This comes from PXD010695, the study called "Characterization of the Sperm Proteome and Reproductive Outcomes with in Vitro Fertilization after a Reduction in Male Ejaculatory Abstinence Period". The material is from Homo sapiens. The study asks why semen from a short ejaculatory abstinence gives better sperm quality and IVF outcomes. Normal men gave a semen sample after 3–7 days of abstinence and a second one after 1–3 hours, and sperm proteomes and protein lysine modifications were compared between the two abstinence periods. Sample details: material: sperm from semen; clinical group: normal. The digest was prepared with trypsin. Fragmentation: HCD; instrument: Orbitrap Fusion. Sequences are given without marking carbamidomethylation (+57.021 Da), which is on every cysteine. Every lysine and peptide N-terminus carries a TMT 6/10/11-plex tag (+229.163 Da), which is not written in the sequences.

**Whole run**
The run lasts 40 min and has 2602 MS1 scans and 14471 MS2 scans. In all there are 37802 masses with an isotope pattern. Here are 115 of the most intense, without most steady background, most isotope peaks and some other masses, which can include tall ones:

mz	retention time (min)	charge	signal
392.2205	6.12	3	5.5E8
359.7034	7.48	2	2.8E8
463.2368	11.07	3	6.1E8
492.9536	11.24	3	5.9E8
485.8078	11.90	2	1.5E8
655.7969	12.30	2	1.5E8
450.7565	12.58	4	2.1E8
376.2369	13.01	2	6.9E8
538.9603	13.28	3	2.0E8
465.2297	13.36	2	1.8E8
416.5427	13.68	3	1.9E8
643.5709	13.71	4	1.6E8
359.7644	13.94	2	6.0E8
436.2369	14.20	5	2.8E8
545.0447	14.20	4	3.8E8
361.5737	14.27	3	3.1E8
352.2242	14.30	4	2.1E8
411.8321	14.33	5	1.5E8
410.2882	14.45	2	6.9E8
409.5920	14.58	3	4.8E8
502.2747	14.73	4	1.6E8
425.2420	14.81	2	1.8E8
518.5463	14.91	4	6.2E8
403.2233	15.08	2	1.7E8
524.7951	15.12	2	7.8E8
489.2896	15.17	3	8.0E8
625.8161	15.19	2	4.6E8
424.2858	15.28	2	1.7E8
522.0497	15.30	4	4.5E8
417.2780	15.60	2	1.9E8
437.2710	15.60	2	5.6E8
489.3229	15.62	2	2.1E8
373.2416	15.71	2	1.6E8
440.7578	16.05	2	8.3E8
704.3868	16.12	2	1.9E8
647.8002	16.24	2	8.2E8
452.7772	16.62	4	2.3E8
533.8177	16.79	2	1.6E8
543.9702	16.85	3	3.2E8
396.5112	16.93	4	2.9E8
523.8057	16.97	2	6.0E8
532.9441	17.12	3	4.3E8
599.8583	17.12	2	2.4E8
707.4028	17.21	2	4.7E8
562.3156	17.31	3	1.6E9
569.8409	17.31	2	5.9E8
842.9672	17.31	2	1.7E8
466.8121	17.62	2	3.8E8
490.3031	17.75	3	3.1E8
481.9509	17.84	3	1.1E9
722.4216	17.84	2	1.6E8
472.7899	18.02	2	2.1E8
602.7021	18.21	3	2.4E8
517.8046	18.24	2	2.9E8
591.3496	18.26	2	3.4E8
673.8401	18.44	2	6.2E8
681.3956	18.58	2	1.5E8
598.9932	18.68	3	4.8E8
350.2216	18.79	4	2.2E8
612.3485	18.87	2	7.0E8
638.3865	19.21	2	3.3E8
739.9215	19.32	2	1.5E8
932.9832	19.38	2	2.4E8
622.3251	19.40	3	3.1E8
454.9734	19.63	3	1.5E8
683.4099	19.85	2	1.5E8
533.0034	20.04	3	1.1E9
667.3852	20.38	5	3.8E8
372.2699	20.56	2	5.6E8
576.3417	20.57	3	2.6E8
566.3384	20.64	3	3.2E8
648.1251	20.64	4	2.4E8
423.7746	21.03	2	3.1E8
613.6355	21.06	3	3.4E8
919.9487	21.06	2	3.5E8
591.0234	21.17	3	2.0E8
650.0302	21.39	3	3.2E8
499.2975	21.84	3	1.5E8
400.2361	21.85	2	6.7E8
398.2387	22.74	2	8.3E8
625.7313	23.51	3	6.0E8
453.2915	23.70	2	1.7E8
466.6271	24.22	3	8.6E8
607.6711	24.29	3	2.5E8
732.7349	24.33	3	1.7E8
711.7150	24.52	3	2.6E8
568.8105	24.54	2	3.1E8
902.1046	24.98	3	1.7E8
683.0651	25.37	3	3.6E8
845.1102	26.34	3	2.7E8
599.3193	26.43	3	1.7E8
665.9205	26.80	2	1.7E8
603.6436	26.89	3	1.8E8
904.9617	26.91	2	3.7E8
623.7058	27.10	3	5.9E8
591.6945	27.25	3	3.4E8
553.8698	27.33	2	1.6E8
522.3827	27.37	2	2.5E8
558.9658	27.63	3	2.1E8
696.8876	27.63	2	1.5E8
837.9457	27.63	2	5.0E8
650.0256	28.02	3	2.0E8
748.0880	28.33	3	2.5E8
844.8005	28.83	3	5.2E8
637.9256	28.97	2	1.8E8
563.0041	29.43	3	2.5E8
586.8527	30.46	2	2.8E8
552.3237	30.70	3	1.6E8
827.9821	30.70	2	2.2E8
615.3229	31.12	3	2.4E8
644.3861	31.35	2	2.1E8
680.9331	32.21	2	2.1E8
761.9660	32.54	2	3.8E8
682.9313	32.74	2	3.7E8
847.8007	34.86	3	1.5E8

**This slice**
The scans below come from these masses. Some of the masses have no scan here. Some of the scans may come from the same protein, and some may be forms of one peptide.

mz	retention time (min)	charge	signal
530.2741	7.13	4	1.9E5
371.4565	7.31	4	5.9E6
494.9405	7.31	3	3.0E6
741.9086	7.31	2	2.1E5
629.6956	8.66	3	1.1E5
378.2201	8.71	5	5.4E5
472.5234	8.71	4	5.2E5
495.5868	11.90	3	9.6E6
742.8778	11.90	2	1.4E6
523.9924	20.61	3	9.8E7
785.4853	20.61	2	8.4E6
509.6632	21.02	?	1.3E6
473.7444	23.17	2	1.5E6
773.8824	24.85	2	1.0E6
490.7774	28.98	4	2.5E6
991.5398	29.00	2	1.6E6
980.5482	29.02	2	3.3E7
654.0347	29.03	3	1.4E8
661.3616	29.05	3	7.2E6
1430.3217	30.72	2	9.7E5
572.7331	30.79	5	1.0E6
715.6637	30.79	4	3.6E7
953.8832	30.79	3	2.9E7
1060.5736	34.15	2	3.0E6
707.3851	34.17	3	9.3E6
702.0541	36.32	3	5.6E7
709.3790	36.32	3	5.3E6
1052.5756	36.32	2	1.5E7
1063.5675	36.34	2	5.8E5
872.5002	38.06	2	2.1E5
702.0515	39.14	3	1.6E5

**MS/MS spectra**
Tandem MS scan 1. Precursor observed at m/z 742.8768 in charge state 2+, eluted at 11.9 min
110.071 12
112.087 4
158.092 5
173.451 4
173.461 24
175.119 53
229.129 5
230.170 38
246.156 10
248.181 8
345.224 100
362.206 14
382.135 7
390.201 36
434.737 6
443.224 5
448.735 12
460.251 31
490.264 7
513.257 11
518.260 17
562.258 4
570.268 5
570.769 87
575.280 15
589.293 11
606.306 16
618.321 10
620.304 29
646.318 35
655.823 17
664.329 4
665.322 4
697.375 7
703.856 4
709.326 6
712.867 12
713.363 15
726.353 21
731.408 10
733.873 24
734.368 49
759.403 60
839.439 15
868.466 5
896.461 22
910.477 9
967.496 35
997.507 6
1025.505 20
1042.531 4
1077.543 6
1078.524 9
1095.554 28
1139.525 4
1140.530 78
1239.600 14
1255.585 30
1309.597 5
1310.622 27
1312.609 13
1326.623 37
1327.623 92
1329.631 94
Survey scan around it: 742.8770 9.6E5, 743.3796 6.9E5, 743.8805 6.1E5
Assignment: CQGALHEDVAR - confident, 99%
From: Testis-specific serine/threonine-protein kinase 2 (TSSK2, Q96PF2)
Peak identities: {"175.119": "y1", "246.156": "y2", "345.224": "y3", "460.251": "y4", "589.293": "y5", "726.353": "y6", "839.439": "y7", "910.477": "y8", "967.496": "y9", "1095.554": "y10", "390.201": "b1", "518.260": "b2", "575.280": "b3", "646.318": "b4", "759.403": "b5", "896.461": "b6", "448.735": "b6 2+", "1025.505": "b7", "513.257": "b7 2+", "1140.530": "b8", "570.769": "b8 2+", "1239.600": "b9", "620.304": "b9 2+", "655.823": "b10 2+", "158.092": "y1-NH3", "229.129": "y2-NH3", "443.224": "y4-NH3", "709.326": "y6-NH3", "1077.543": "y10-H2O", "1078.524": "y10-NH3", "562.258": "b8-NH3 2+", "362.206": "a1", "490.264": "a2", "618.321": "a4", "731.408": "a5", "868.466": "a6", "997.507": "a7", "733.873": "p-H2O 2+", "734.368": "p-NH3 2+", "382.135": "internal HED", "110.071": "immonium H", "112.087": "immonium R-NH3", "230.170": "cleaved tag"}

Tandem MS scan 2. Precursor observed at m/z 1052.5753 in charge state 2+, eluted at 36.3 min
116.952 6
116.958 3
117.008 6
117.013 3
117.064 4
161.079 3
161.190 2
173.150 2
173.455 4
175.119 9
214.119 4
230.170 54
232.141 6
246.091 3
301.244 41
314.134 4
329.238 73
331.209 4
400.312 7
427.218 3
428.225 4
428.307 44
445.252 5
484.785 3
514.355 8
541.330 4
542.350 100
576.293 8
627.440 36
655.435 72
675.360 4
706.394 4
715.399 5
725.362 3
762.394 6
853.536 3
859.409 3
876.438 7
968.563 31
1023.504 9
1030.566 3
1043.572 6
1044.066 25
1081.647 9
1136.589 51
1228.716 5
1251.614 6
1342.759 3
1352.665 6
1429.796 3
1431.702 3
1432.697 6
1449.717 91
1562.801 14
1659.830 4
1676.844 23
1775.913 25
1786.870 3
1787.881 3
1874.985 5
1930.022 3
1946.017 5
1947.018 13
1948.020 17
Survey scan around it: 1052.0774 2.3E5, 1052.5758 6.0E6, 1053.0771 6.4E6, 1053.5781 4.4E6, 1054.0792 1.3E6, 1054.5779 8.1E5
Assignment: VVNLPTDLFNSVMNVGR - confident, 99%
From: Ropporin-1A (ROPN1, Q9HAT0) (or a close relative)
Peak identities: {"175.119": "y1", "232.141": "y2", "331.209": "y3", "445.252": "y4", "576.293": "y5", "675.360": "y6", "762.394": "y7", "876.438": "y8", "1023.504": "y9", "1136.589": "y10", "1251.614": "y11", "1352.665": "y12", "1449.717": "y13", "725.362": "y13 2+", "1562.801": "y14", "1676.844": "y15", "1775.913": "y16", "329.238": "b1", "428.307": "b2", "542.350": "b3", "655.435": "b4", "853.536": "b6", "968.563": "b7", "1081.647": "b8", "1228.716": "b9", "1342.759": "b10", "1429.796": "b11", "1930.022": "b16", "428.225": "y4-NH3", "859.409": "y8-NH3", "1431.702": "y13-H2O", "1432.697": "y13-NH3", "1659.830": "y15-NH3", "301.244": "a1", "400.312": "a2", "514.355": "a3", "627.440": "a4", "1043.572": "p-H2O 2+", "1044.066": "p-NH3 2+", "214.119": "internal VN", "246.091": "internal MN", "314.134": "internal PTD", "427.218": "internal LPTD", "230.170": "cleaved tag"}

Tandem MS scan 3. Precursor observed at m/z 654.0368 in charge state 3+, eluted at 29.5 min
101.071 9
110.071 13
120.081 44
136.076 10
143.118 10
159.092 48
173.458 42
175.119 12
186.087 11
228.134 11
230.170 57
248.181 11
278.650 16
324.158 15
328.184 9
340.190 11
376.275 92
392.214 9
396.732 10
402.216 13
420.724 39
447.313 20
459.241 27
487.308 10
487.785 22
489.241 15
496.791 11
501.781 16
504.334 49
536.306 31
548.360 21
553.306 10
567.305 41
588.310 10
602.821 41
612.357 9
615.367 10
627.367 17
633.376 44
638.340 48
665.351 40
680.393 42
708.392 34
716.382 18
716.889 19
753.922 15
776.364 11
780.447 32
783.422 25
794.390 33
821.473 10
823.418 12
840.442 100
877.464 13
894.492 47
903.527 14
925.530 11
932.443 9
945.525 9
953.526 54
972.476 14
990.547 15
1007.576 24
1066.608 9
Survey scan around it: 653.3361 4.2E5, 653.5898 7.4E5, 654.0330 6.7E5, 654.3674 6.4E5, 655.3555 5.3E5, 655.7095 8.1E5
Assignment: GDGPVQGIINFEQK - confident, 99%
From: Superoxide dismutase [Cu-Zn] (SOD1, P00441)
Peak identities: {"376.275": "y1", "504.334": "y2", "633.376": "y3", "780.447": "y4", "894.492": "y5", "1007.576": "y6", "402.216": "b2", "459.241": "b3", "783.422": "b6", "840.442": "b7", "953.526": "b8", "1066.608": "b9", "487.308": "y2-NH3", "615.367": "y3-H2O", "877.464": "y5-NH3", "990.547": "y6-NH3", "823.418": "b7-NH3", "925.530": "a8", "101.071": "immonium Q", "120.081": "immonium F", "230.170": "cleaved tag"}

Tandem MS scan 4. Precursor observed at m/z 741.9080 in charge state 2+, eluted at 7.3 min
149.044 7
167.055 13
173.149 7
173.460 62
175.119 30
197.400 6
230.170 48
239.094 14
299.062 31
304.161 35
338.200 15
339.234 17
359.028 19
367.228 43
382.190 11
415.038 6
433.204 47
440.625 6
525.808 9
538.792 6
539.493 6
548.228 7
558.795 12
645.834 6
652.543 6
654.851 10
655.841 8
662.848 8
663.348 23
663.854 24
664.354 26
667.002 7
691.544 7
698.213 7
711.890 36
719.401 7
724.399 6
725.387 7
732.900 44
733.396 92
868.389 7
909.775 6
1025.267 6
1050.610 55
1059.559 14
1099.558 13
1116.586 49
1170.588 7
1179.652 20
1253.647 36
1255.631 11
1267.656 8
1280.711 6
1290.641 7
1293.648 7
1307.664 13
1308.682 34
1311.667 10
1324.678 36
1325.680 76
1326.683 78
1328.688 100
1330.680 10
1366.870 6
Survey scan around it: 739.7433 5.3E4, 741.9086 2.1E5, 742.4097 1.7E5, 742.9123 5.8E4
Assignment: HGGPKDEER - confident, 99%
From: Superoxide dismutase [Cu-Zn] (SOD1, P00441)
Peak identities: {"175.119": "y1", "304.161": "y2", "433.204": "y3", "548.228": "y4", "1059.559": "y7", "1116.586": "y8", "558.795": "y8 2+", "367.228": "b1", "1050.610": "b6", "525.808": "b6 2+", "1179.652": "b7", "654.851": "b8 2+", "1099.558": "y8-NH3", "339.234": "a1", "732.900": "p-H2O 2+", "733.396": "p-NH3 2+", "230.170": "cleaved tag"}

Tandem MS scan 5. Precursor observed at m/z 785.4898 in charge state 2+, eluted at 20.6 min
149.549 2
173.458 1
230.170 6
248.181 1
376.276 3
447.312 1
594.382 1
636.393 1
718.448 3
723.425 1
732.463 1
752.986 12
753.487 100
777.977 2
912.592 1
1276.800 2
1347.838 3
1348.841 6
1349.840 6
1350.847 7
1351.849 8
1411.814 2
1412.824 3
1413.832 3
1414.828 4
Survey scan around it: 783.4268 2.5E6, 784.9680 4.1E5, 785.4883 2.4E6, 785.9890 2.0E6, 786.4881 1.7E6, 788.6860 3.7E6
Assignment: M(+15.99)LKEFAK - probable, 90%
From: Ropporin-1A (ROPN1, Q9HAT0) (or a close relative)
Peak identities: {"376.276": "y1", "447.312": "y2", "594.382": "y3", "723.425": "y4", "912.592": "b4-CH4SO", "753.487": "p-CH4SO 2+", "230.170": "cleaved tag"}

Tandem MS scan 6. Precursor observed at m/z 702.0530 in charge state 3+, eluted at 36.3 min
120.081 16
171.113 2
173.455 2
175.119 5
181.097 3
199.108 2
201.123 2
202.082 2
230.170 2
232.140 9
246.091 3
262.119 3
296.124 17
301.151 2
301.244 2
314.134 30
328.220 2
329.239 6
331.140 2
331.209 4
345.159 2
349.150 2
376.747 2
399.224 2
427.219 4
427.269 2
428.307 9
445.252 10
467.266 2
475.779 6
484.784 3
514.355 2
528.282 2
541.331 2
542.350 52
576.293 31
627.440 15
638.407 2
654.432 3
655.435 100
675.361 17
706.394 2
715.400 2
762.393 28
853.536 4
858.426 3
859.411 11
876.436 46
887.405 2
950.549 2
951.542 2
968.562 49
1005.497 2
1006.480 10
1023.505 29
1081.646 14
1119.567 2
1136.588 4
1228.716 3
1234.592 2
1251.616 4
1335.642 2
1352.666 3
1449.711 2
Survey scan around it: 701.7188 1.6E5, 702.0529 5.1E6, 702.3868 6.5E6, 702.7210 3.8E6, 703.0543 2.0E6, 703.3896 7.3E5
Same neutral mass as scan 2, at another charge and at about the same time. The peaks in common include that scan's y6, y7, y8, y9, y10, y11, y12 and y13.
Assignment: VVNLPTDLFNSVMNVGR - confident, 99%
From: Ropporin-1A (ROPN1, Q9HAT0) (or a close relative)
Peak identities: {"175.119": "y1", "232.140": "y2", "331.209": "y3", "445.252": "y4", "576.293": "y5", "675.361": "y6", "762.393": "y7", "876.436": "y8", "1023.505": "y9", "1136.588": "y10", "1251.616": "y11", "1352.666": "y12", "1449.711": "y13", "329.239": "b1", "428.307": "b2", "542.350": "b3", "655.435": "b4", "853.536": "b6", "968.562": "b7", "1081.646": "b8", "1228.716": "b9", "858.426": "y8-H2O", "859.411": "y8-NH3", "1005.497": "y9-H2O", "1006.480": "y9-NH3", "1119.567": "y10-NH3", "1234.592": "y11-NH3", "1335.642": "y12-NH3", "638.407": "b4-NH3", "950.549": "b7-H2O", "951.542": "b7-NH3", "301.244": "a1", "514.355": "a3", "627.440": "a4", "171.113": "internal PT-CO", "181.097": "internal PT-H2O", "199.108": "internal PT", "202.082": "internal NS", "246.091": "internal MN", "262.119": "internal FN", "296.124": "internal PTD-H2O", "301.151": "internal NSV", "314.134": "internal PTD", "331.140": "internal FNS-H2O", "345.159": "internal VMN", "349.150": "internal FNS", "427.219": "internal LPTD", "120.081": "immonium F", "230.170": "cleaved tag"}

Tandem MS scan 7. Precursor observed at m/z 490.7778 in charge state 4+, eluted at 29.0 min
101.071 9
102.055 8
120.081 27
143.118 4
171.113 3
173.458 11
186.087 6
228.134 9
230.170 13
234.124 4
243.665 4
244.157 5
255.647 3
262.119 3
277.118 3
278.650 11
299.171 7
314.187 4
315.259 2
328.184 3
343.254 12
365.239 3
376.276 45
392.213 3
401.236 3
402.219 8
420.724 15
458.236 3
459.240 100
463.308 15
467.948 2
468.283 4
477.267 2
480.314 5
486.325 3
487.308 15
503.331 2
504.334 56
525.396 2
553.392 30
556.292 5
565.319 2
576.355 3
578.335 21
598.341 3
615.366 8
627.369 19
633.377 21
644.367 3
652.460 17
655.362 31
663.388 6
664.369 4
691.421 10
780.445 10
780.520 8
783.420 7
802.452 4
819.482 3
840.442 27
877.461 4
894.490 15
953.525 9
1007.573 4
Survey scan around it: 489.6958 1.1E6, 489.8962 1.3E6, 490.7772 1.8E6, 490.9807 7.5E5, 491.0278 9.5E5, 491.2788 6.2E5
Same neutral mass as scan 3, in a different charge state. Recurring here: scan 3's b7, b8, y1, y2, y3, y4, y5 and y6.
Assignment: GDGPVQGIINFEQK - confident, 99%
From: Superoxide dismutase [Cu-Zn] (SOD1, P00441)
Peak identities: {"376.276": "y1", "504.334": "y2", "633.377": "y3", "780.445": "y4", "894.490": "y5", "1007.573": "y6", "402.219": "b2", "459.240": "b3", "556.292": "b4", "655.362": "b5", "783.420": "b6", "840.442": "b7", "953.525": "b8", "486.325": "y2-H2O", "487.308": "y2-NH3", "244.157": "y2-NH3 2+", "615.366": "y3-H2O", "877.461": "y5-NH3", "644.367": "y9-H2O 2+", "627.369": "a5", "143.118": "internal GI-CO", "171.113": "internal GI", "186.087": "internal QG", "228.134": "internal VQ", "234.124": "internal NF-CO", "262.119": "internal NF", "277.118": "internal FE", "299.171": "internal QGI", "101.071": "immonium Q", "102.055": "immonium E", "120.081": "immonium F", "230.170": "cleaved tag"}

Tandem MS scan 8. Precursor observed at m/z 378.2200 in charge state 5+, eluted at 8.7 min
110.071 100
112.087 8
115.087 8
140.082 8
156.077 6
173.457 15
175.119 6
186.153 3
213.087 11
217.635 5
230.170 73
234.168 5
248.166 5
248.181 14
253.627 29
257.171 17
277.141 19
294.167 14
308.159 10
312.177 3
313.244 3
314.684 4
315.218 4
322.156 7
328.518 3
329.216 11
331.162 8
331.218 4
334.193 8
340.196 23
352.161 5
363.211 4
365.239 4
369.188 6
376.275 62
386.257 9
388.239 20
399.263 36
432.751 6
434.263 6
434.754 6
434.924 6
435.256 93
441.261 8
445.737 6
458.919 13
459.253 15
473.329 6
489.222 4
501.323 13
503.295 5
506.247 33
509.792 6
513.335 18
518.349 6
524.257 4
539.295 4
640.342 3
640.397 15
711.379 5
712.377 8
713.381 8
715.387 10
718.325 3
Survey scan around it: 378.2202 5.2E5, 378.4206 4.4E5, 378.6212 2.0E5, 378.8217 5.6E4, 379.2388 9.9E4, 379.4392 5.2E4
Assignment: TGLRPDHRPDHK - confident, 99%
From: Testis-specific serine/threonine-protein kinase 2 (TSSK2, Q96PF2)
Peak identities: {"376.275": "y1", "513.335": "y2", "257.171": "y2 2+", "314.684": "y3 2+", "363.211": "y4 2+", "441.261": "y5 2+", "509.792": "y6 2+", "340.196": "y6 3+", "312.177": "y11 5+", "331.218": "b1", "388.239": "b2", "501.323": "b3", "329.216": "b4 2+", "435.256": "b6 2+", "458.919": "b10 3+", "432.751": "y5-NH3 2+", "640.397": "b4-NH3", "473.329": "a3", "213.087": "internal PD", "294.167": "internal HR", "369.188": "internal RPD", "506.247": "internal RPDH", "718.325": "internal PDHRPD", "110.071": "immonium H", "112.087": "immonium R-NH3", "230.170": "cleaved tag", "459.253": "b10 3+ isotope"}

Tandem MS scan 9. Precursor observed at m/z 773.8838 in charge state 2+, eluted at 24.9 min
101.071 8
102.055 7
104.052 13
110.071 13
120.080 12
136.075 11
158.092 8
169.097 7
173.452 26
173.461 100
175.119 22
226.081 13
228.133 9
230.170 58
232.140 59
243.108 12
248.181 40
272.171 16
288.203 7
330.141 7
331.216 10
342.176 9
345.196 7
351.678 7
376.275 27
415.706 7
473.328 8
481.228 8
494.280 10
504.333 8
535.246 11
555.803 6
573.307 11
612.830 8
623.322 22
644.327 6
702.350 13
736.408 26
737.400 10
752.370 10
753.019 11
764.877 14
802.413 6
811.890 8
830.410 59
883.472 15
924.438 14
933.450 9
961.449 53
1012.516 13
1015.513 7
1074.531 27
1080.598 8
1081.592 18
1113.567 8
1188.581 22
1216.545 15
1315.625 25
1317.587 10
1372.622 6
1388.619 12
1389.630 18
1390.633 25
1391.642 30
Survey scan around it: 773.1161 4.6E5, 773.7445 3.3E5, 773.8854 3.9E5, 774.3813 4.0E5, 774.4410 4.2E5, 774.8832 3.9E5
Assignment: TYEIFETSDGR - confident, 99%
From: Testis-specific serine/threonine-protein kinase 2 (TSSK2, Q96PF2)
Peak identities: {"175.119": "y1", "232.140": "y2", "535.246": "y5", "924.438": "y8", "1216.545": "y10", "331.216": "b1", "494.280": "b2", "623.322": "b3", "736.408": "b4", "883.472": "b5", "1012.516": "b6", "1113.567": "b7", "1315.625": "b9", "158.092": "y1-NH3", "330.141": "y3-NH3", "764.877": "p-H2O 2+", "102.055": "immonium E", "120.080": "immonium F", "136.075": "immonium Y", "230.170": "cleaved tag"}

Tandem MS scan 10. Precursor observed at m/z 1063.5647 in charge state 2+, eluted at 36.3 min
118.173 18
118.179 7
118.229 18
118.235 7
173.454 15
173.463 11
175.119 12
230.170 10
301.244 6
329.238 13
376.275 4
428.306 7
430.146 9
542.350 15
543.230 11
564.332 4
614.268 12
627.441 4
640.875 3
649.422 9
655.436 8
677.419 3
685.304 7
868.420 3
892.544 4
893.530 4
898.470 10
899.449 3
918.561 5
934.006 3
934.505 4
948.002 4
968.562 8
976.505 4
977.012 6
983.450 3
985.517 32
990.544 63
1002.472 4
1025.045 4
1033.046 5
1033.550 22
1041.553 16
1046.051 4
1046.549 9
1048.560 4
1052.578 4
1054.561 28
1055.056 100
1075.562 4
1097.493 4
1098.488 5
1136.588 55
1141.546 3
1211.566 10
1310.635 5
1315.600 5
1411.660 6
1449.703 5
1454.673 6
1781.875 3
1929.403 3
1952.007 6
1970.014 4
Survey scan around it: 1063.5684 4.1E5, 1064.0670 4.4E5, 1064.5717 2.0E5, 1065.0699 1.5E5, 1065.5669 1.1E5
Assignment: VVNLPTDLFNSVMNVGR, carrying a sodium ion in place of a proton (+21.982 Da) at an undetermined site - possible, 40%
From: Ropporin-1A (ROPN1, Q9HAT0) (or a close relative), if the peptide is right
Peak identities: {"175.119": "y1", "1136.588": "y10", "899.449": "y16 2+", "329.238": "b1", "428.306": "b2", "542.350": "b3", "655.436": "b4", "990.544": "b7", "1952.007": "b16", "1454.673": "y13-NH3", "301.244": "a1", "627.441": "a4", "1054.561": "p-H2O 2+", "1055.056": "p-NH3 2+", "230.170": "cleaved tag"}

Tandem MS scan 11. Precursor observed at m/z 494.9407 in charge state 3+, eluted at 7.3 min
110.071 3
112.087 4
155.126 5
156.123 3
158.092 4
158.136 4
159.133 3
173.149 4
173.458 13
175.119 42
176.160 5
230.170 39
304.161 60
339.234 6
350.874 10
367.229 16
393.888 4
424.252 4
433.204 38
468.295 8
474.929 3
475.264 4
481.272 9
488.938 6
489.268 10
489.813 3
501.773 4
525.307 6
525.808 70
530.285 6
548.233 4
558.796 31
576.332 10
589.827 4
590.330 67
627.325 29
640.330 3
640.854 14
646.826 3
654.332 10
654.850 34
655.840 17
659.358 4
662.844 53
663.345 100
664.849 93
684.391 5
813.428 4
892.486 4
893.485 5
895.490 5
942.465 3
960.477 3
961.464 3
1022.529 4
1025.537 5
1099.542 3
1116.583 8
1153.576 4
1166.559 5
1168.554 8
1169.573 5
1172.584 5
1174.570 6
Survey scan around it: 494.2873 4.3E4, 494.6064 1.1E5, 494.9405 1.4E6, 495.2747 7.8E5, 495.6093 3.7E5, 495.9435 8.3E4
The same neutral mass as scan 4, in a different charge state and at about the same time. The peaks in common include scan 4's b6 2+, b8 2+, y1, y2, y3, y4, y8 and y8 2+.
Assignment: HGGPKDEER - confident, 99%
From: Superoxide dismutase [Cu-Zn] (SOD1, P00441)
Peak identities: {"175.119": "y1", "304.161": "y2", "433.204": "y3", "548.233": "y4", "501.773": "y6 2+", "530.285": "y7 2+", "1116.583": "y8", "558.796": "y8 2+", "367.229": "b1", "424.252": "b2", "481.272": "b3", "468.295": "b5 2+", "525.808": "b6 2+", "590.330": "b7 2+", "654.850": "b8 2+", "158.092": "y1-NH3", "339.234": "a1", "488.938": "p-H2O 3+", "489.268": "p-NH3 3+", "110.071": "immonium H", "112.087": "immonium R-NH3", "230.170": "cleaved tag"}

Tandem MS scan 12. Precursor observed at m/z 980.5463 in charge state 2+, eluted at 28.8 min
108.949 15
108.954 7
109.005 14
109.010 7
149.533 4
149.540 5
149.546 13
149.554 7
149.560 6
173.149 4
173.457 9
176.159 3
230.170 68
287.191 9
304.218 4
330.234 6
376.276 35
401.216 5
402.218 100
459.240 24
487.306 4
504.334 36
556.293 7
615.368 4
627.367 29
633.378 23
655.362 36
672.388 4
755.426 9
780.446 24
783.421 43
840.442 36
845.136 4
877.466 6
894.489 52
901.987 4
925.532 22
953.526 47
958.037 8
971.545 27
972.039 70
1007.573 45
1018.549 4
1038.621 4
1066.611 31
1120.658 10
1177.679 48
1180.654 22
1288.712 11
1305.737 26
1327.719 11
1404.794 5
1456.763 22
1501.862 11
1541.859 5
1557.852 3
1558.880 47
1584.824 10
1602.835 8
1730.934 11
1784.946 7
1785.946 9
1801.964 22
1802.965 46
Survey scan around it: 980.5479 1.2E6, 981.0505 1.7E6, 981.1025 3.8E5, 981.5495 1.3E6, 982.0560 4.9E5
Same neutral mass as scan 7, at another charge and at about the same time. Recurring here: scan 7's b7, b8, y1, y2, y3, y4, y5 and y6.
Assignment: GDGPVQGIINFEQK - confident, 99%
From: Superoxide dismutase [Cu-Zn] (SOD1, P00441)
Peak identities: {"376.276": "y1", "504.334": "y2", "633.378": "y3", "780.446": "y4", "894.489": "y5", "1007.573": "y6", "1120.658": "y7", "1177.679": "y8", "1305.737": "y9", "1404.794": "y10", "1501.862": "y11", "1558.880": "y12", "287.191": "b1", "402.218": "b2", "459.240": "b3", "556.293": "b4", "655.362": "b5", "783.421": "b6", "840.442": "b7", "953.526": "b8", "1066.611": "b9", "1180.654": "b10", "1327.719": "b11", "1456.763": "b12", "1584.824": "b13", "487.306": "y2-NH3", "615.368": "y3-H2O", "877.466": "y5-NH3", "1288.712": "y9-NH3", "1541.859": "y12-NH3", "627.367": "a5", "755.426": "a6", "925.532": "a8", "1038.621": "a9", "971.545": "p-H2O 2+", "972.039": "p-NH3 2+", "230.170": "cleaved tag"}

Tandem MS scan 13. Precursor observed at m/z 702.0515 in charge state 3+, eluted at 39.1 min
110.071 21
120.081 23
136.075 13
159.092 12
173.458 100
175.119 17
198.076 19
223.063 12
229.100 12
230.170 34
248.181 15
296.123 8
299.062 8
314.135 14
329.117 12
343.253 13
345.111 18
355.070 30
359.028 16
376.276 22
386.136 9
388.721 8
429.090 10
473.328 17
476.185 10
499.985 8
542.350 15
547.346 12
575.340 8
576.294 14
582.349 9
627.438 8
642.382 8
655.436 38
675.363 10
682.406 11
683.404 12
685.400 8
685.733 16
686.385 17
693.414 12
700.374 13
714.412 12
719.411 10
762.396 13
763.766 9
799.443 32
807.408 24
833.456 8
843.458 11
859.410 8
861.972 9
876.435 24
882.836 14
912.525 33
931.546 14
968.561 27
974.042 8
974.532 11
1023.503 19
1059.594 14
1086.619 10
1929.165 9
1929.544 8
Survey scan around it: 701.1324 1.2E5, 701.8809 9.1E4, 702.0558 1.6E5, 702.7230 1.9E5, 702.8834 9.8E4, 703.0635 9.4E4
Same neutral mass as scan 2, in a different charge state, but 3 min later. The peaks in common include that scan's b4, b7, y1, y5, y6, y7, y8 and y9.
Assignment: VVNLPTDLFNSVMNVGR - confident, 99%
From: Ropporin-1A (ROPN1, Q9HAT0) (or a close relative)
Peak identities: {"175.119": "y1", "576.294": "y5", "675.363": "y6", "762.396": "y7", "876.435": "y8", "1023.503": "y9", "542.350": "b3", "655.436": "b4", "968.561": "b7", "859.410": "y8-NH3", "627.438": "a4", "296.123": "internal PTD-H2O", "314.135": "internal PTD", "120.081": "immonium F", "230.170": "cleaved tag"}

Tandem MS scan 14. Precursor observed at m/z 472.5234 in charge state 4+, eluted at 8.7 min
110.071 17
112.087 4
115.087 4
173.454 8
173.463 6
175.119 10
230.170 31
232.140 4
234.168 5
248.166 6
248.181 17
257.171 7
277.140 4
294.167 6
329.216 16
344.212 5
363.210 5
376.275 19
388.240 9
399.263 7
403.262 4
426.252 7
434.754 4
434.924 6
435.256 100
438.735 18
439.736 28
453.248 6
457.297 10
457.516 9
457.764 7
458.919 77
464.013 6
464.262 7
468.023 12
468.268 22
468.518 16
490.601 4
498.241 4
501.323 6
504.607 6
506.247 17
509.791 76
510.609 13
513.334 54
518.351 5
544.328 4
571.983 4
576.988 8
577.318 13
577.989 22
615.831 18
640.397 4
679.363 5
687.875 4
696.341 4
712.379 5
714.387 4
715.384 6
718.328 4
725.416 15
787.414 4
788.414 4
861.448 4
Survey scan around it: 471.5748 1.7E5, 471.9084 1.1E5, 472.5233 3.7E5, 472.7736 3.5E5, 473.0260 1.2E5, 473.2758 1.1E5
Same neutral mass as scan 8, at another charge and at about the same time. Shared peaks include that scan's b4 2+, b6 2+, b10 3+, y1, y2, y2 2+, y4 2+ and y6 2+.
Assignment: TGLRPDHRPDHK - confident, 99%
From: Testis-specific serine/threonine-protein kinase 2 (TSSK2, Q96PF2)
Peak identities: {"376.275": "y1", "513.334": "y2", "257.171": "y2 2+", "725.416": "y4", "363.210": "y4 2+", "509.791": "y6 2+", "615.831": "y8 2+", "388.240": "b2", "501.323": "b3", "329.216": "b4 2+", "435.256": "b6 2+", "687.875": "b10 2+", "458.919": "b10 3+", "504.607": "b11 3+", "640.397": "b4-NH3", "426.252": "b6-H2O 2+", "679.363": "b10-NH3 2+", "468.023": "p-H2O 4+", "468.268": "p-NH3 4+", "294.167": "internal HR", "506.247": "internal RPDH", "718.328": "internal PDHRPD", "110.071": "immonium H", "112.087": "immonium R-NH3", "230.170": "cleaved tag", "468.518": "p-NH3 4+ isotope"}

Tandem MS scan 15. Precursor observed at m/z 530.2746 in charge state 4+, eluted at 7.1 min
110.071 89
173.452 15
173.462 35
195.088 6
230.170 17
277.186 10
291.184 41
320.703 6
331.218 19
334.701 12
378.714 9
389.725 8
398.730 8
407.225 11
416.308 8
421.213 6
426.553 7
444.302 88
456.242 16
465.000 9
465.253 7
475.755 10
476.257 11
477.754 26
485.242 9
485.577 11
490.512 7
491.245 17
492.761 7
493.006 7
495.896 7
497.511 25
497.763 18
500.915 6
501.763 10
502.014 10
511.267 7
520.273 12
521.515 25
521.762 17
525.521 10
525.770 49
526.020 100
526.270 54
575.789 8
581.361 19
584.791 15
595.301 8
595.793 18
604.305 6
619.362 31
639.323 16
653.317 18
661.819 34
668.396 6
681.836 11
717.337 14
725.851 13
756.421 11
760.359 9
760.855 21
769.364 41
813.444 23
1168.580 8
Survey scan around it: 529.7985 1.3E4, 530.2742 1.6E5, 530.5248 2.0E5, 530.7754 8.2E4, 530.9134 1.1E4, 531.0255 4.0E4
Assignment: not identified

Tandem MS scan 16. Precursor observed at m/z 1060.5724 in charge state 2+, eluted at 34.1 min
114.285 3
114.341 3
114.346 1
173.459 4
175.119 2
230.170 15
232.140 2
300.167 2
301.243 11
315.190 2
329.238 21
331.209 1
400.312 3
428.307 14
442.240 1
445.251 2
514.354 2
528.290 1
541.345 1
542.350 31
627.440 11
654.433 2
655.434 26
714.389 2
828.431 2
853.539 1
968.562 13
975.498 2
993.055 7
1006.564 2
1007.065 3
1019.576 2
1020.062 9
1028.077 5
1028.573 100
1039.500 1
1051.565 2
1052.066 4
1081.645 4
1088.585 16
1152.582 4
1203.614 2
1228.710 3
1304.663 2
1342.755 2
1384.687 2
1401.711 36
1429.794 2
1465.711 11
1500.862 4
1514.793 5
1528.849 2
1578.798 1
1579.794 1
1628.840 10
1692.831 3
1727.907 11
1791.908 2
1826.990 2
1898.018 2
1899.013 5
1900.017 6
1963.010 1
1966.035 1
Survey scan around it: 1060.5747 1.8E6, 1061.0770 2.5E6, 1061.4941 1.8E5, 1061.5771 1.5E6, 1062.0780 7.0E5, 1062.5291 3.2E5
Against scan 6, the neutral mass is about 15.99 Da heavier. The peaks in common include scan 6's b6, b7, b8, b9, y1, y2, y3 and y4. Shifted by that mass: that scan's y9 to 1039.500, y10 to 1152.582, y13 to 1465.711.
Assignment: VVNLPTDLFNSVM(+15.99)NVGR - confident, 99%
From: Ropporin-1A (ROPN1, Q9HAT0) (or a close relative)
Peak identities: {"175.119": "y1", "232.140": "y2", "331.209": "y3", "445.251": "y4", "1039.500": "y9", "1152.582": "y10", "1465.711": "y13", "1578.798": "y14", "1692.831": "y15", "1791.908": "y16", "329.238": "b1", "428.307": "b2", "542.350": "b3", "655.434": "b4", "853.539": "b6", "968.562": "b7", "1081.645": "b8", "1228.710": "b9", "1342.755": "b10", "1429.794": "b11", "1528.849": "b12", "528.290": "y5-CH4SO", "714.389": "y7-CH4SO", "828.431": "y8-CH4SO", "975.498": "y9-CH4SO", "1088.585": "y10-CH4SO", "1203.614": "y11-CH4SO", "1304.663": "y12-CH4SO", "1401.711": "y13-CH4SO", "1514.793": "y14-CH4SO", "1628.840": "y15-CH4SO", "1727.907": "y16-CH4SO", "301.243": "a1", "400.312": "a2", "514.354": "a3", "627.440": "a4", "1500.862": "a12", "1028.573": "p-CH4SO 2+", "1051.565": "p-H2O 2+", "1052.066": "p-NH3 2+", "230.170": "cleaved tag", "1579.794": "y14 isotope"}

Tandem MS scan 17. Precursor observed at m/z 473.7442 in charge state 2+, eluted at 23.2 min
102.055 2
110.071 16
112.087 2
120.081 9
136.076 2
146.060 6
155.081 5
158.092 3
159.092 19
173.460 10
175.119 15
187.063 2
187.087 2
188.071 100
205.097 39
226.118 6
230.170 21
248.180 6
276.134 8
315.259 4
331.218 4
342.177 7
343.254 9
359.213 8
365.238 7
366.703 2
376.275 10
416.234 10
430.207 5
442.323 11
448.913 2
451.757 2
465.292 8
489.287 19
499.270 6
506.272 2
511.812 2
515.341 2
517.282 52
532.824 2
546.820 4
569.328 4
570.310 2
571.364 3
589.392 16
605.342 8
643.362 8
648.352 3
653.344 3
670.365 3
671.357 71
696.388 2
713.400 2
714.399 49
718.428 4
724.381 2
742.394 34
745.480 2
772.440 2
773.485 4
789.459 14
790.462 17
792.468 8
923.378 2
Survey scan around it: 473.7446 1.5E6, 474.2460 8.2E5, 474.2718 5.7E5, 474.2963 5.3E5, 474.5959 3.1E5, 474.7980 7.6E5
Assignment: EGTPGAW - confident, 98%
From: Palmitoyltransferase ZDHHC19 (ZDHHC19, Q8WVZ1)
Peak identities: {"205.097": "y1", "276.134": "y2", "430.207": "y4", "359.213": "b1", "416.234": "b2", "517.282": "b3", "671.357": "b5", "742.394": "b6", "187.087": "y1-H2O", "499.270": "b3-H2O", "653.344": "b5-H2O", "724.381": "b6-H2O", "331.218": "a1", "489.287": "a3", "643.362": "a5", "714.399": "a6", "226.118": "internal PGA", "102.055": "immonium E", "159.092": "immonium W", "230.170": "cleaved tag"}

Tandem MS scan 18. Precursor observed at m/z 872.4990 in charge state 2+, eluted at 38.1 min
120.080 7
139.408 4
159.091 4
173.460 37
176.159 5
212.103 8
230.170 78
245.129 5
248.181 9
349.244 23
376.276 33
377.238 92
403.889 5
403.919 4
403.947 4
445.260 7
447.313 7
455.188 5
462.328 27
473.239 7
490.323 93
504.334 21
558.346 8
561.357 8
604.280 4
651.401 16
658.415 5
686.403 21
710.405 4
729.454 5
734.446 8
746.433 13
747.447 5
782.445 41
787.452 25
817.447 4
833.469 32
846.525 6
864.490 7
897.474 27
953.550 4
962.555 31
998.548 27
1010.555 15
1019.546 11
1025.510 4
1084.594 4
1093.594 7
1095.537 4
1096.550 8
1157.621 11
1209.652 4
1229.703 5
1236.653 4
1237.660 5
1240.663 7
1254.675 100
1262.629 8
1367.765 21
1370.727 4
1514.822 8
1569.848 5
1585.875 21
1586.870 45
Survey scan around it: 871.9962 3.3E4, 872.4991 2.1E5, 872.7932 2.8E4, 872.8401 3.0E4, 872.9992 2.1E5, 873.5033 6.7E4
Assignment: FLPFLDMFQK - confident, 99%
From: VPS35 endosomal protein-sorting factor-like (VPS35L, Q7Z3J2)
Peak identities: {"376.276": "y1", "504.334": "y2", "651.401": "y3", "782.445": "y4", "897.474": "y5", "1010.555": "y6", "1157.621": "y7", "1254.675": "y8", "1367.765": "y9", "377.238": "b1", "490.323": "b2", "734.446": "b4", "962.555": "b6", "1093.594": "b7", "1240.663": "b8", "1236.653": "y8-H2O", "349.244": "a1", "462.328": "a2", "245.129": "internal PF", "473.239": "internal PFLD", "604.280": "internal PFLDM", "120.080": "immonium F", "230.170": "cleaved tag", "1237.660": "y8-H2O isotope"}

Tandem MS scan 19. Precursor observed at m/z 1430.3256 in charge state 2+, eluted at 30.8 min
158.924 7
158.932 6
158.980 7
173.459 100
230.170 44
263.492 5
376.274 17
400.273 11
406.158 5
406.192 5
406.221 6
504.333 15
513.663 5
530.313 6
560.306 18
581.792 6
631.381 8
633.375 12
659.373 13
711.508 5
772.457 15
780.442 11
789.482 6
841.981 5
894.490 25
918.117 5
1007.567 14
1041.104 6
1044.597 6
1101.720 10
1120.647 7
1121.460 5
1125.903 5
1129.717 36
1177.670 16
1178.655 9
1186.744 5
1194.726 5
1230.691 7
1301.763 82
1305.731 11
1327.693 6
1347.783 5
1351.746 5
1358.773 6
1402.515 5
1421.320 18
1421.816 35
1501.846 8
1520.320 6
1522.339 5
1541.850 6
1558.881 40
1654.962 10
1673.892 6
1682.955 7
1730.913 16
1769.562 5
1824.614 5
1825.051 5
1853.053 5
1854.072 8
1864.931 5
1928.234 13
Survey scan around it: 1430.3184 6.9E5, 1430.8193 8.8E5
Compared with scan 3, this peptide measures about 899.55 Da heavier. The peaks in common include that scan's y1, y2, y3, y4, y5 and y6. Moved by the same mass: that scan's b2 to 1301.763 (b8 here), b3 to 1358.773 (b9 here), b6 to 1682.955 (b12 here), b8 to 1853.053 (b14 here).
Assignment: AVCVLKGDGPVQGIINFEQK - confident, 99%
From: Superoxide dismutase [Cu-Zn] (SOD1, P00441)
Peak identities: {"376.274": "y1", "504.333": "y2", "633.375": "y3", "780.442": "y4", "894.490": "y5", "1007.567": "y6", "1120.647": "y7", "1177.670": "y8", "1305.731": "y9", "1501.846": "y11", "1558.881": "y12", "1673.892": "y13", "1730.913": "y14", "1044.597": "y15 2+", "1230.691": "y18 2+", "400.273": "b2", "560.306": "b3", "659.373": "b4", "772.457": "b5", "1129.717": "b6", "1186.744": "b7", "1301.763": "b8", "1358.773": "b9", "1682.955": "b12", "841.981": "b12 2+", "1853.053": "b14", "1178.655": "b18 2+", "1541.850": "y12-NH3", "631.381": "a4", "1101.720": "a6", "1654.962": "a12", "1421.320": "p-H2O 2+", "1421.816": "p-NH3 2+", "530.313": "internal KGD", "230.170": "cleaved tag"}

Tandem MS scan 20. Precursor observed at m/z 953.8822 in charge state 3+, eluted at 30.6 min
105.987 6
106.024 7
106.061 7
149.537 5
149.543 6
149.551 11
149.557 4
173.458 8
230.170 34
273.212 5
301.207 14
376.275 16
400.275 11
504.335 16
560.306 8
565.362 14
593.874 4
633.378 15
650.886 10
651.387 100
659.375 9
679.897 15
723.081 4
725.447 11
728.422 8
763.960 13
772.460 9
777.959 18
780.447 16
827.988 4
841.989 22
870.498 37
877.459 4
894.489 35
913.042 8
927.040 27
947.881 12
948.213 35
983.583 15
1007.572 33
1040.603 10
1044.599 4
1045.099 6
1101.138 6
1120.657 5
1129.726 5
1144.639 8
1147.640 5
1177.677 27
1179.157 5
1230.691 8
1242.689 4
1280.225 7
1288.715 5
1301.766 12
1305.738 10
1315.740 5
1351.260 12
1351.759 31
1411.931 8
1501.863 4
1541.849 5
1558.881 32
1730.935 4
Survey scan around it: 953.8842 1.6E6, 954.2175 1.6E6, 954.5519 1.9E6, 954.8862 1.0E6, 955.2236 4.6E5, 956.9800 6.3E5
The same neutral mass as scan 19, in a different charge state and at about the same time. The peaks in common include scan 19's y7, y8, y9, y11, y12, y14, y15 2+ and y18 2+.
Assignment: AVCVLKGDGPVQGIINFEQK - confident, 99%
From: Superoxide dismutase [Cu-Zn] (SOD1, P00441)
Peak identities: {"376.275": "y1", "504.335": "y2", "633.378": "y3", "780.447": "y4", "894.489": "y5", "1007.572": "y6", "1120.657": "y7", "1177.677": "y8", "1305.738": "y9", "1501.863": "y11", "1558.881": "y12", "1730.935": "y14", "1044.599": "y15 2+", "1101.138": "y16 2+", "1230.691": "y18 2+", "1280.225": "y19 2+", "301.207": "b1", "400.275": "b2", "560.306": "b3", "659.375": "b4", "772.460": "b5", "1129.726": "b6", "565.362": "b6 2+", "593.874": "b7 2+", "1301.766": "b8", "651.387": "b8 2+", "679.897": "b9 2+", "728.422": "b10 2+", "777.959": "b11 2+", "841.989": "b12 2+", "870.498": "b13 2+", "927.040": "b14 2+", "983.583": "b15 2+", "1040.603": "b16 2+", "1242.689": "b19 2+", "877.459": "y5-NH3", "1288.715": "y9-NH3", "1541.849": "y12-NH3", "273.212": "a1", "947.881": "p-H2O 3+", "948.213": "p-NH3 3+", "230.170": "cleaved tag", "1045.099": "y15 2+ isotope"}

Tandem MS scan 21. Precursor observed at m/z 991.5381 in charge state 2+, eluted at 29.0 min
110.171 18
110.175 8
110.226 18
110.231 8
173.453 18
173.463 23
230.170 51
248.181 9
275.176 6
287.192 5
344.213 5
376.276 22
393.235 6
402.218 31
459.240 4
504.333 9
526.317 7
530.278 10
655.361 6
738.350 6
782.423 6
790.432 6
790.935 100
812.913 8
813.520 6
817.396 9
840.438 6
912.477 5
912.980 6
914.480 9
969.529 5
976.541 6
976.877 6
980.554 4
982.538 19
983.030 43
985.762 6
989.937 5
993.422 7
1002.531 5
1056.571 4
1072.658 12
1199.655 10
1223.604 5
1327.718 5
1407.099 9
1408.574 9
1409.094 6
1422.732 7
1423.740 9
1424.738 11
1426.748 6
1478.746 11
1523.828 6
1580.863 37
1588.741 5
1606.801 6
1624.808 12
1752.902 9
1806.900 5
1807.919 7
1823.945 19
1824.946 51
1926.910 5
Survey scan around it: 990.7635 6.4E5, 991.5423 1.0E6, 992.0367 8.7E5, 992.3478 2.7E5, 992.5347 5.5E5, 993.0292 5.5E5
Compared with scan 3, this peptide measures about 21.97 Da heavier. Recurring here: that scan's b2, b3, b7, y1 and y2.
Assignment: GDGPVQGIINFEQK, carrying a sodium ion in place of a proton (+21.982 Da) at an undetermined site - probable, 90%
From: Superoxide dismutase [Cu-Zn] (SOD1, P00441)
Peak identities: {"376.276": "y1", "504.333": "y2", "1199.655": "y8", "1523.828": "y11", "1580.863": "y12", "790.935": "y12 2+", "287.192": "b1", "402.218": "b2", "459.240": "b3", "655.361": "b5", "840.438": "b7", "1327.718": "b11", "1478.746": "b12", "1606.801": "b13", "782.423": "y12-NH3 2+", "982.538": "p-H2O 2+", "983.030": "p-NH3 2+", "230.170": "cleaved tag"}

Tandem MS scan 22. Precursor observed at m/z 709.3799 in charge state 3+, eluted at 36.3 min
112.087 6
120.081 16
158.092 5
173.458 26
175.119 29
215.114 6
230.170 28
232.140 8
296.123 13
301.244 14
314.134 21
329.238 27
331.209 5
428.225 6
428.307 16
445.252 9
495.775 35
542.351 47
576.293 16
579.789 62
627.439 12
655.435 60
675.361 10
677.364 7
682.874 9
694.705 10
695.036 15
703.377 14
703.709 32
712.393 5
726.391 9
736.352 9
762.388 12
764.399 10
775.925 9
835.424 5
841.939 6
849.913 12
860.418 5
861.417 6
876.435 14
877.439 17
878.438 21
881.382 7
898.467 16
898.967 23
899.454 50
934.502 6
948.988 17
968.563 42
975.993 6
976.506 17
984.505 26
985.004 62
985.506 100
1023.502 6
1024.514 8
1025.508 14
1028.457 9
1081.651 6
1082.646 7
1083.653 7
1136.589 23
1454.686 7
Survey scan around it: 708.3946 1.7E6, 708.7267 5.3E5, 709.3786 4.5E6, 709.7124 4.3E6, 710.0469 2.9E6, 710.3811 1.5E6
Compared with scan 6, the neutral mass is about 21.98 Da heavier. The peaks in common include scan 6's y3, y4, y5, y6, y7, y8, y9 and y10.
Assignment: VVNLPTDLFNSVMNVGR with a sodium ion in place of a proton (+21.982 Da); the site is not settled - probable, 90%
From: Ropporin-1A (ROPN1, Q9HAT0) (or a close relative)
Peak identities: {"175.119": "y1", "232.140": "y2", "331.209": "y3", "445.252": "y4", "576.293": "y5", "675.361": "y6", "762.388": "y7", "876.435": "y8", "1023.502": "y9", "1136.589": "y10", "736.352": "y13 2+", "849.913": "y15 2+", "899.454": "y16 2+", "329.238": "b1", "428.307": "b2", "542.351": "b3", "655.435": "b4", "158.092": "y1-NH3", "215.114": "y2-NH3", "428.225": "y4-NH3", "301.244": "a1", "627.439": "a4", "703.377": "p-H2O 3+", "703.709": "p-NH3 3+", "112.087": "immonium R-NH3", "120.081": "immonium F", "230.170": "cleaved tag", "1024.514": "y9 isotope"}

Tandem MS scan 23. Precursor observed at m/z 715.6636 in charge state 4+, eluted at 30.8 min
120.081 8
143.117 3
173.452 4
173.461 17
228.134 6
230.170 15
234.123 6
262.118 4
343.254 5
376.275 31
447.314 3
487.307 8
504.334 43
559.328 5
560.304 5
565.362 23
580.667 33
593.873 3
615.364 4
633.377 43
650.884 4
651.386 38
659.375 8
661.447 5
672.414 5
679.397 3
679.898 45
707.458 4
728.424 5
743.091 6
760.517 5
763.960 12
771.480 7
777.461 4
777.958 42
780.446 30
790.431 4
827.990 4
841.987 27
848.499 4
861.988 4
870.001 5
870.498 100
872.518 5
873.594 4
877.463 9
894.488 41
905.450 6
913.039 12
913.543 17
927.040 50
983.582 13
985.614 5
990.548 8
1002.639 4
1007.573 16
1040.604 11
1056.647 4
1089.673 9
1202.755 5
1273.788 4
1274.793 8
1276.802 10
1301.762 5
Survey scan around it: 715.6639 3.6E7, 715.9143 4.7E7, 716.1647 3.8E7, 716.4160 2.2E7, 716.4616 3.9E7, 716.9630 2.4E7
Same neutral mass as scan 20, in a different charge state and at about the same time. Recurring here: scan 20's b15 2+, b16 2+, y1, y2, y3, y4, y5 and y6.
Assignment: AVCVLKGDGPVQGIINFEQK - confident, 99%
From: Superoxide dismutase [Cu-Zn] (SOD1, P00441)
Peak identities: {"376.275": "y1", "504.334": "y2", "633.377": "y3", "780.446": "y4", "894.488": "y5", "1007.573": "y6", "560.304": "b3", "659.375": "b4", "565.362": "b6 2+", "593.873": "b7 2+", "1301.762": "b8", "651.386": "b8 2+", "679.898": "b9 2+", "728.424": "b10 2+", "777.958": "b11 2+", "841.987": "b12 2+", "870.498": "b13 2+", "927.040": "b14 2+", "983.582": "b15 2+", "1040.604": "b16 2+", "487.307": "y2-NH3", "615.364": "y3-H2O", "877.463": "y5-NH3", "990.548": "y6-NH3", "861.988": "b13-NH3 2+", "228.134": "internal VQ", "234.123": "internal NF-CO", "262.118": "internal NF", "120.081": "immonium F", "230.170": "cleaved tag"}

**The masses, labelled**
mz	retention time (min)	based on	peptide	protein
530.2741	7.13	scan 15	unlabelled	-
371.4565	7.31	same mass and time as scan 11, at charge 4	HGGPKDEER	SOD1
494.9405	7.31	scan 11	HGGPKDEER	SOD1
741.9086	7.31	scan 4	HGGPKDEER	SOD1
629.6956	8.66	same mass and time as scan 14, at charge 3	TGLRPDHRPDHK	TSSK2
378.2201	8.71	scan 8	TGLRPDHRPDHK	TSSK2
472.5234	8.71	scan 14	TGLRPDHRPDHK	TSSK2
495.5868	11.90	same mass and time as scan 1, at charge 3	CQGALHEDVAR	TSSK2
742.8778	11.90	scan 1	CQGALHEDVAR	TSSK2
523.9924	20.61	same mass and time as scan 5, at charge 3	M(+15.99)LKEFAK	ROPN1 (or a close relative)
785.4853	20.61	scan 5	M(+15.99)LKEFAK	ROPN1 (or a close relative)
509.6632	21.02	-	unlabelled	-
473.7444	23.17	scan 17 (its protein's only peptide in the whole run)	EGTPGAW	ZDHHC19 (rests on one peptide)
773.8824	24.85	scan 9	TYEIFETSDGR	TSSK2
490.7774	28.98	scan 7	GDGPVQGIINFEQK	SOD1
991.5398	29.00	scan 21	GDGPVQGIINFEQK + a sodium ion in place of a proton (+21.982 Da) (site open)	SOD1
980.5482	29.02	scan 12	GDGPVQGIINFEQK	SOD1
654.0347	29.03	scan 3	GDGPVQGIINFEQK	SOD1
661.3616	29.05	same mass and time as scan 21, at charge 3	GDGPVQGIINFEQK, carrying a sodium ion in place of a proton (+21.982 Da) at an undetermined site	SOD1
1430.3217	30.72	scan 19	AVCVLKGDGPVQGIINFEQK	SOD1
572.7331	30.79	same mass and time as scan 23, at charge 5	AVCVLKGDGPVQGIINFEQK	SOD1
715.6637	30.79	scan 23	AVCVLKGDGPVQGIINFEQK	SOD1
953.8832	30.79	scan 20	AVCVLKGDGPVQGIINFEQK	SOD1
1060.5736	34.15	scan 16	VVNLPTDLFNSVM(+15.99)NVGR	ROPN1 (or a close relative)
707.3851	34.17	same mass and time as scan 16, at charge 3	VVNLPTDLFNSVM(+15.99)NVGR	ROPN1 (or a close relative)
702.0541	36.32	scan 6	VVNLPTDLFNSVMNVGR	ROPN1 (or a close relative)
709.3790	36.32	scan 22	VVNLPTDLFNSVMNVGR with a sodium ion in place of a proton (+21.982 Da); the site is not settled	ROPN1 (or a close relative)
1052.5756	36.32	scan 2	VVNLPTDLFNSVMNVGR	ROPN1 (or a close relative)
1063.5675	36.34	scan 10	VVNLPTDLFNSVMNVGR, carrying a sodium ion in place of a proton (+21.982 Da) at an undetermined site (only a guess)	ROPN1 (or a close relative), if the peptide is right
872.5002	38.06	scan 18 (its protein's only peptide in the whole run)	FLPFLDMFQK	VPS35L (rests on one peptide)
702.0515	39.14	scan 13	VVNLPTDLFNSVMNVGR	ROPN1 (or a close relative)

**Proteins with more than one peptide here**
- Scans 1, 8, 9 and 14: 3 peptides of Testis-specific serine/threonine-protein kinase 2 (TSSK2, Q96PF2). These scans cover residues 75-85, 104-114 and 303-314 of its 358 residues.
- Scans 2, 5, 6, 13, 16 and 22: 2 peptides of Ropporin-1A (ROPN1, Q9HAT0). These scans cover residues 17-23 and 96-112 of its 212 residues. Each could also come from a close relative. Scan 10 may belong here too.
- Scans 3, 4, 7, 11, 12, 19, 20, 21 and 23: 3 peptides of Superoxide dismutase [Cu-Zn] (SOD1, P00441). These scans cover residues 5-24 and 72-80 of its 154 residues.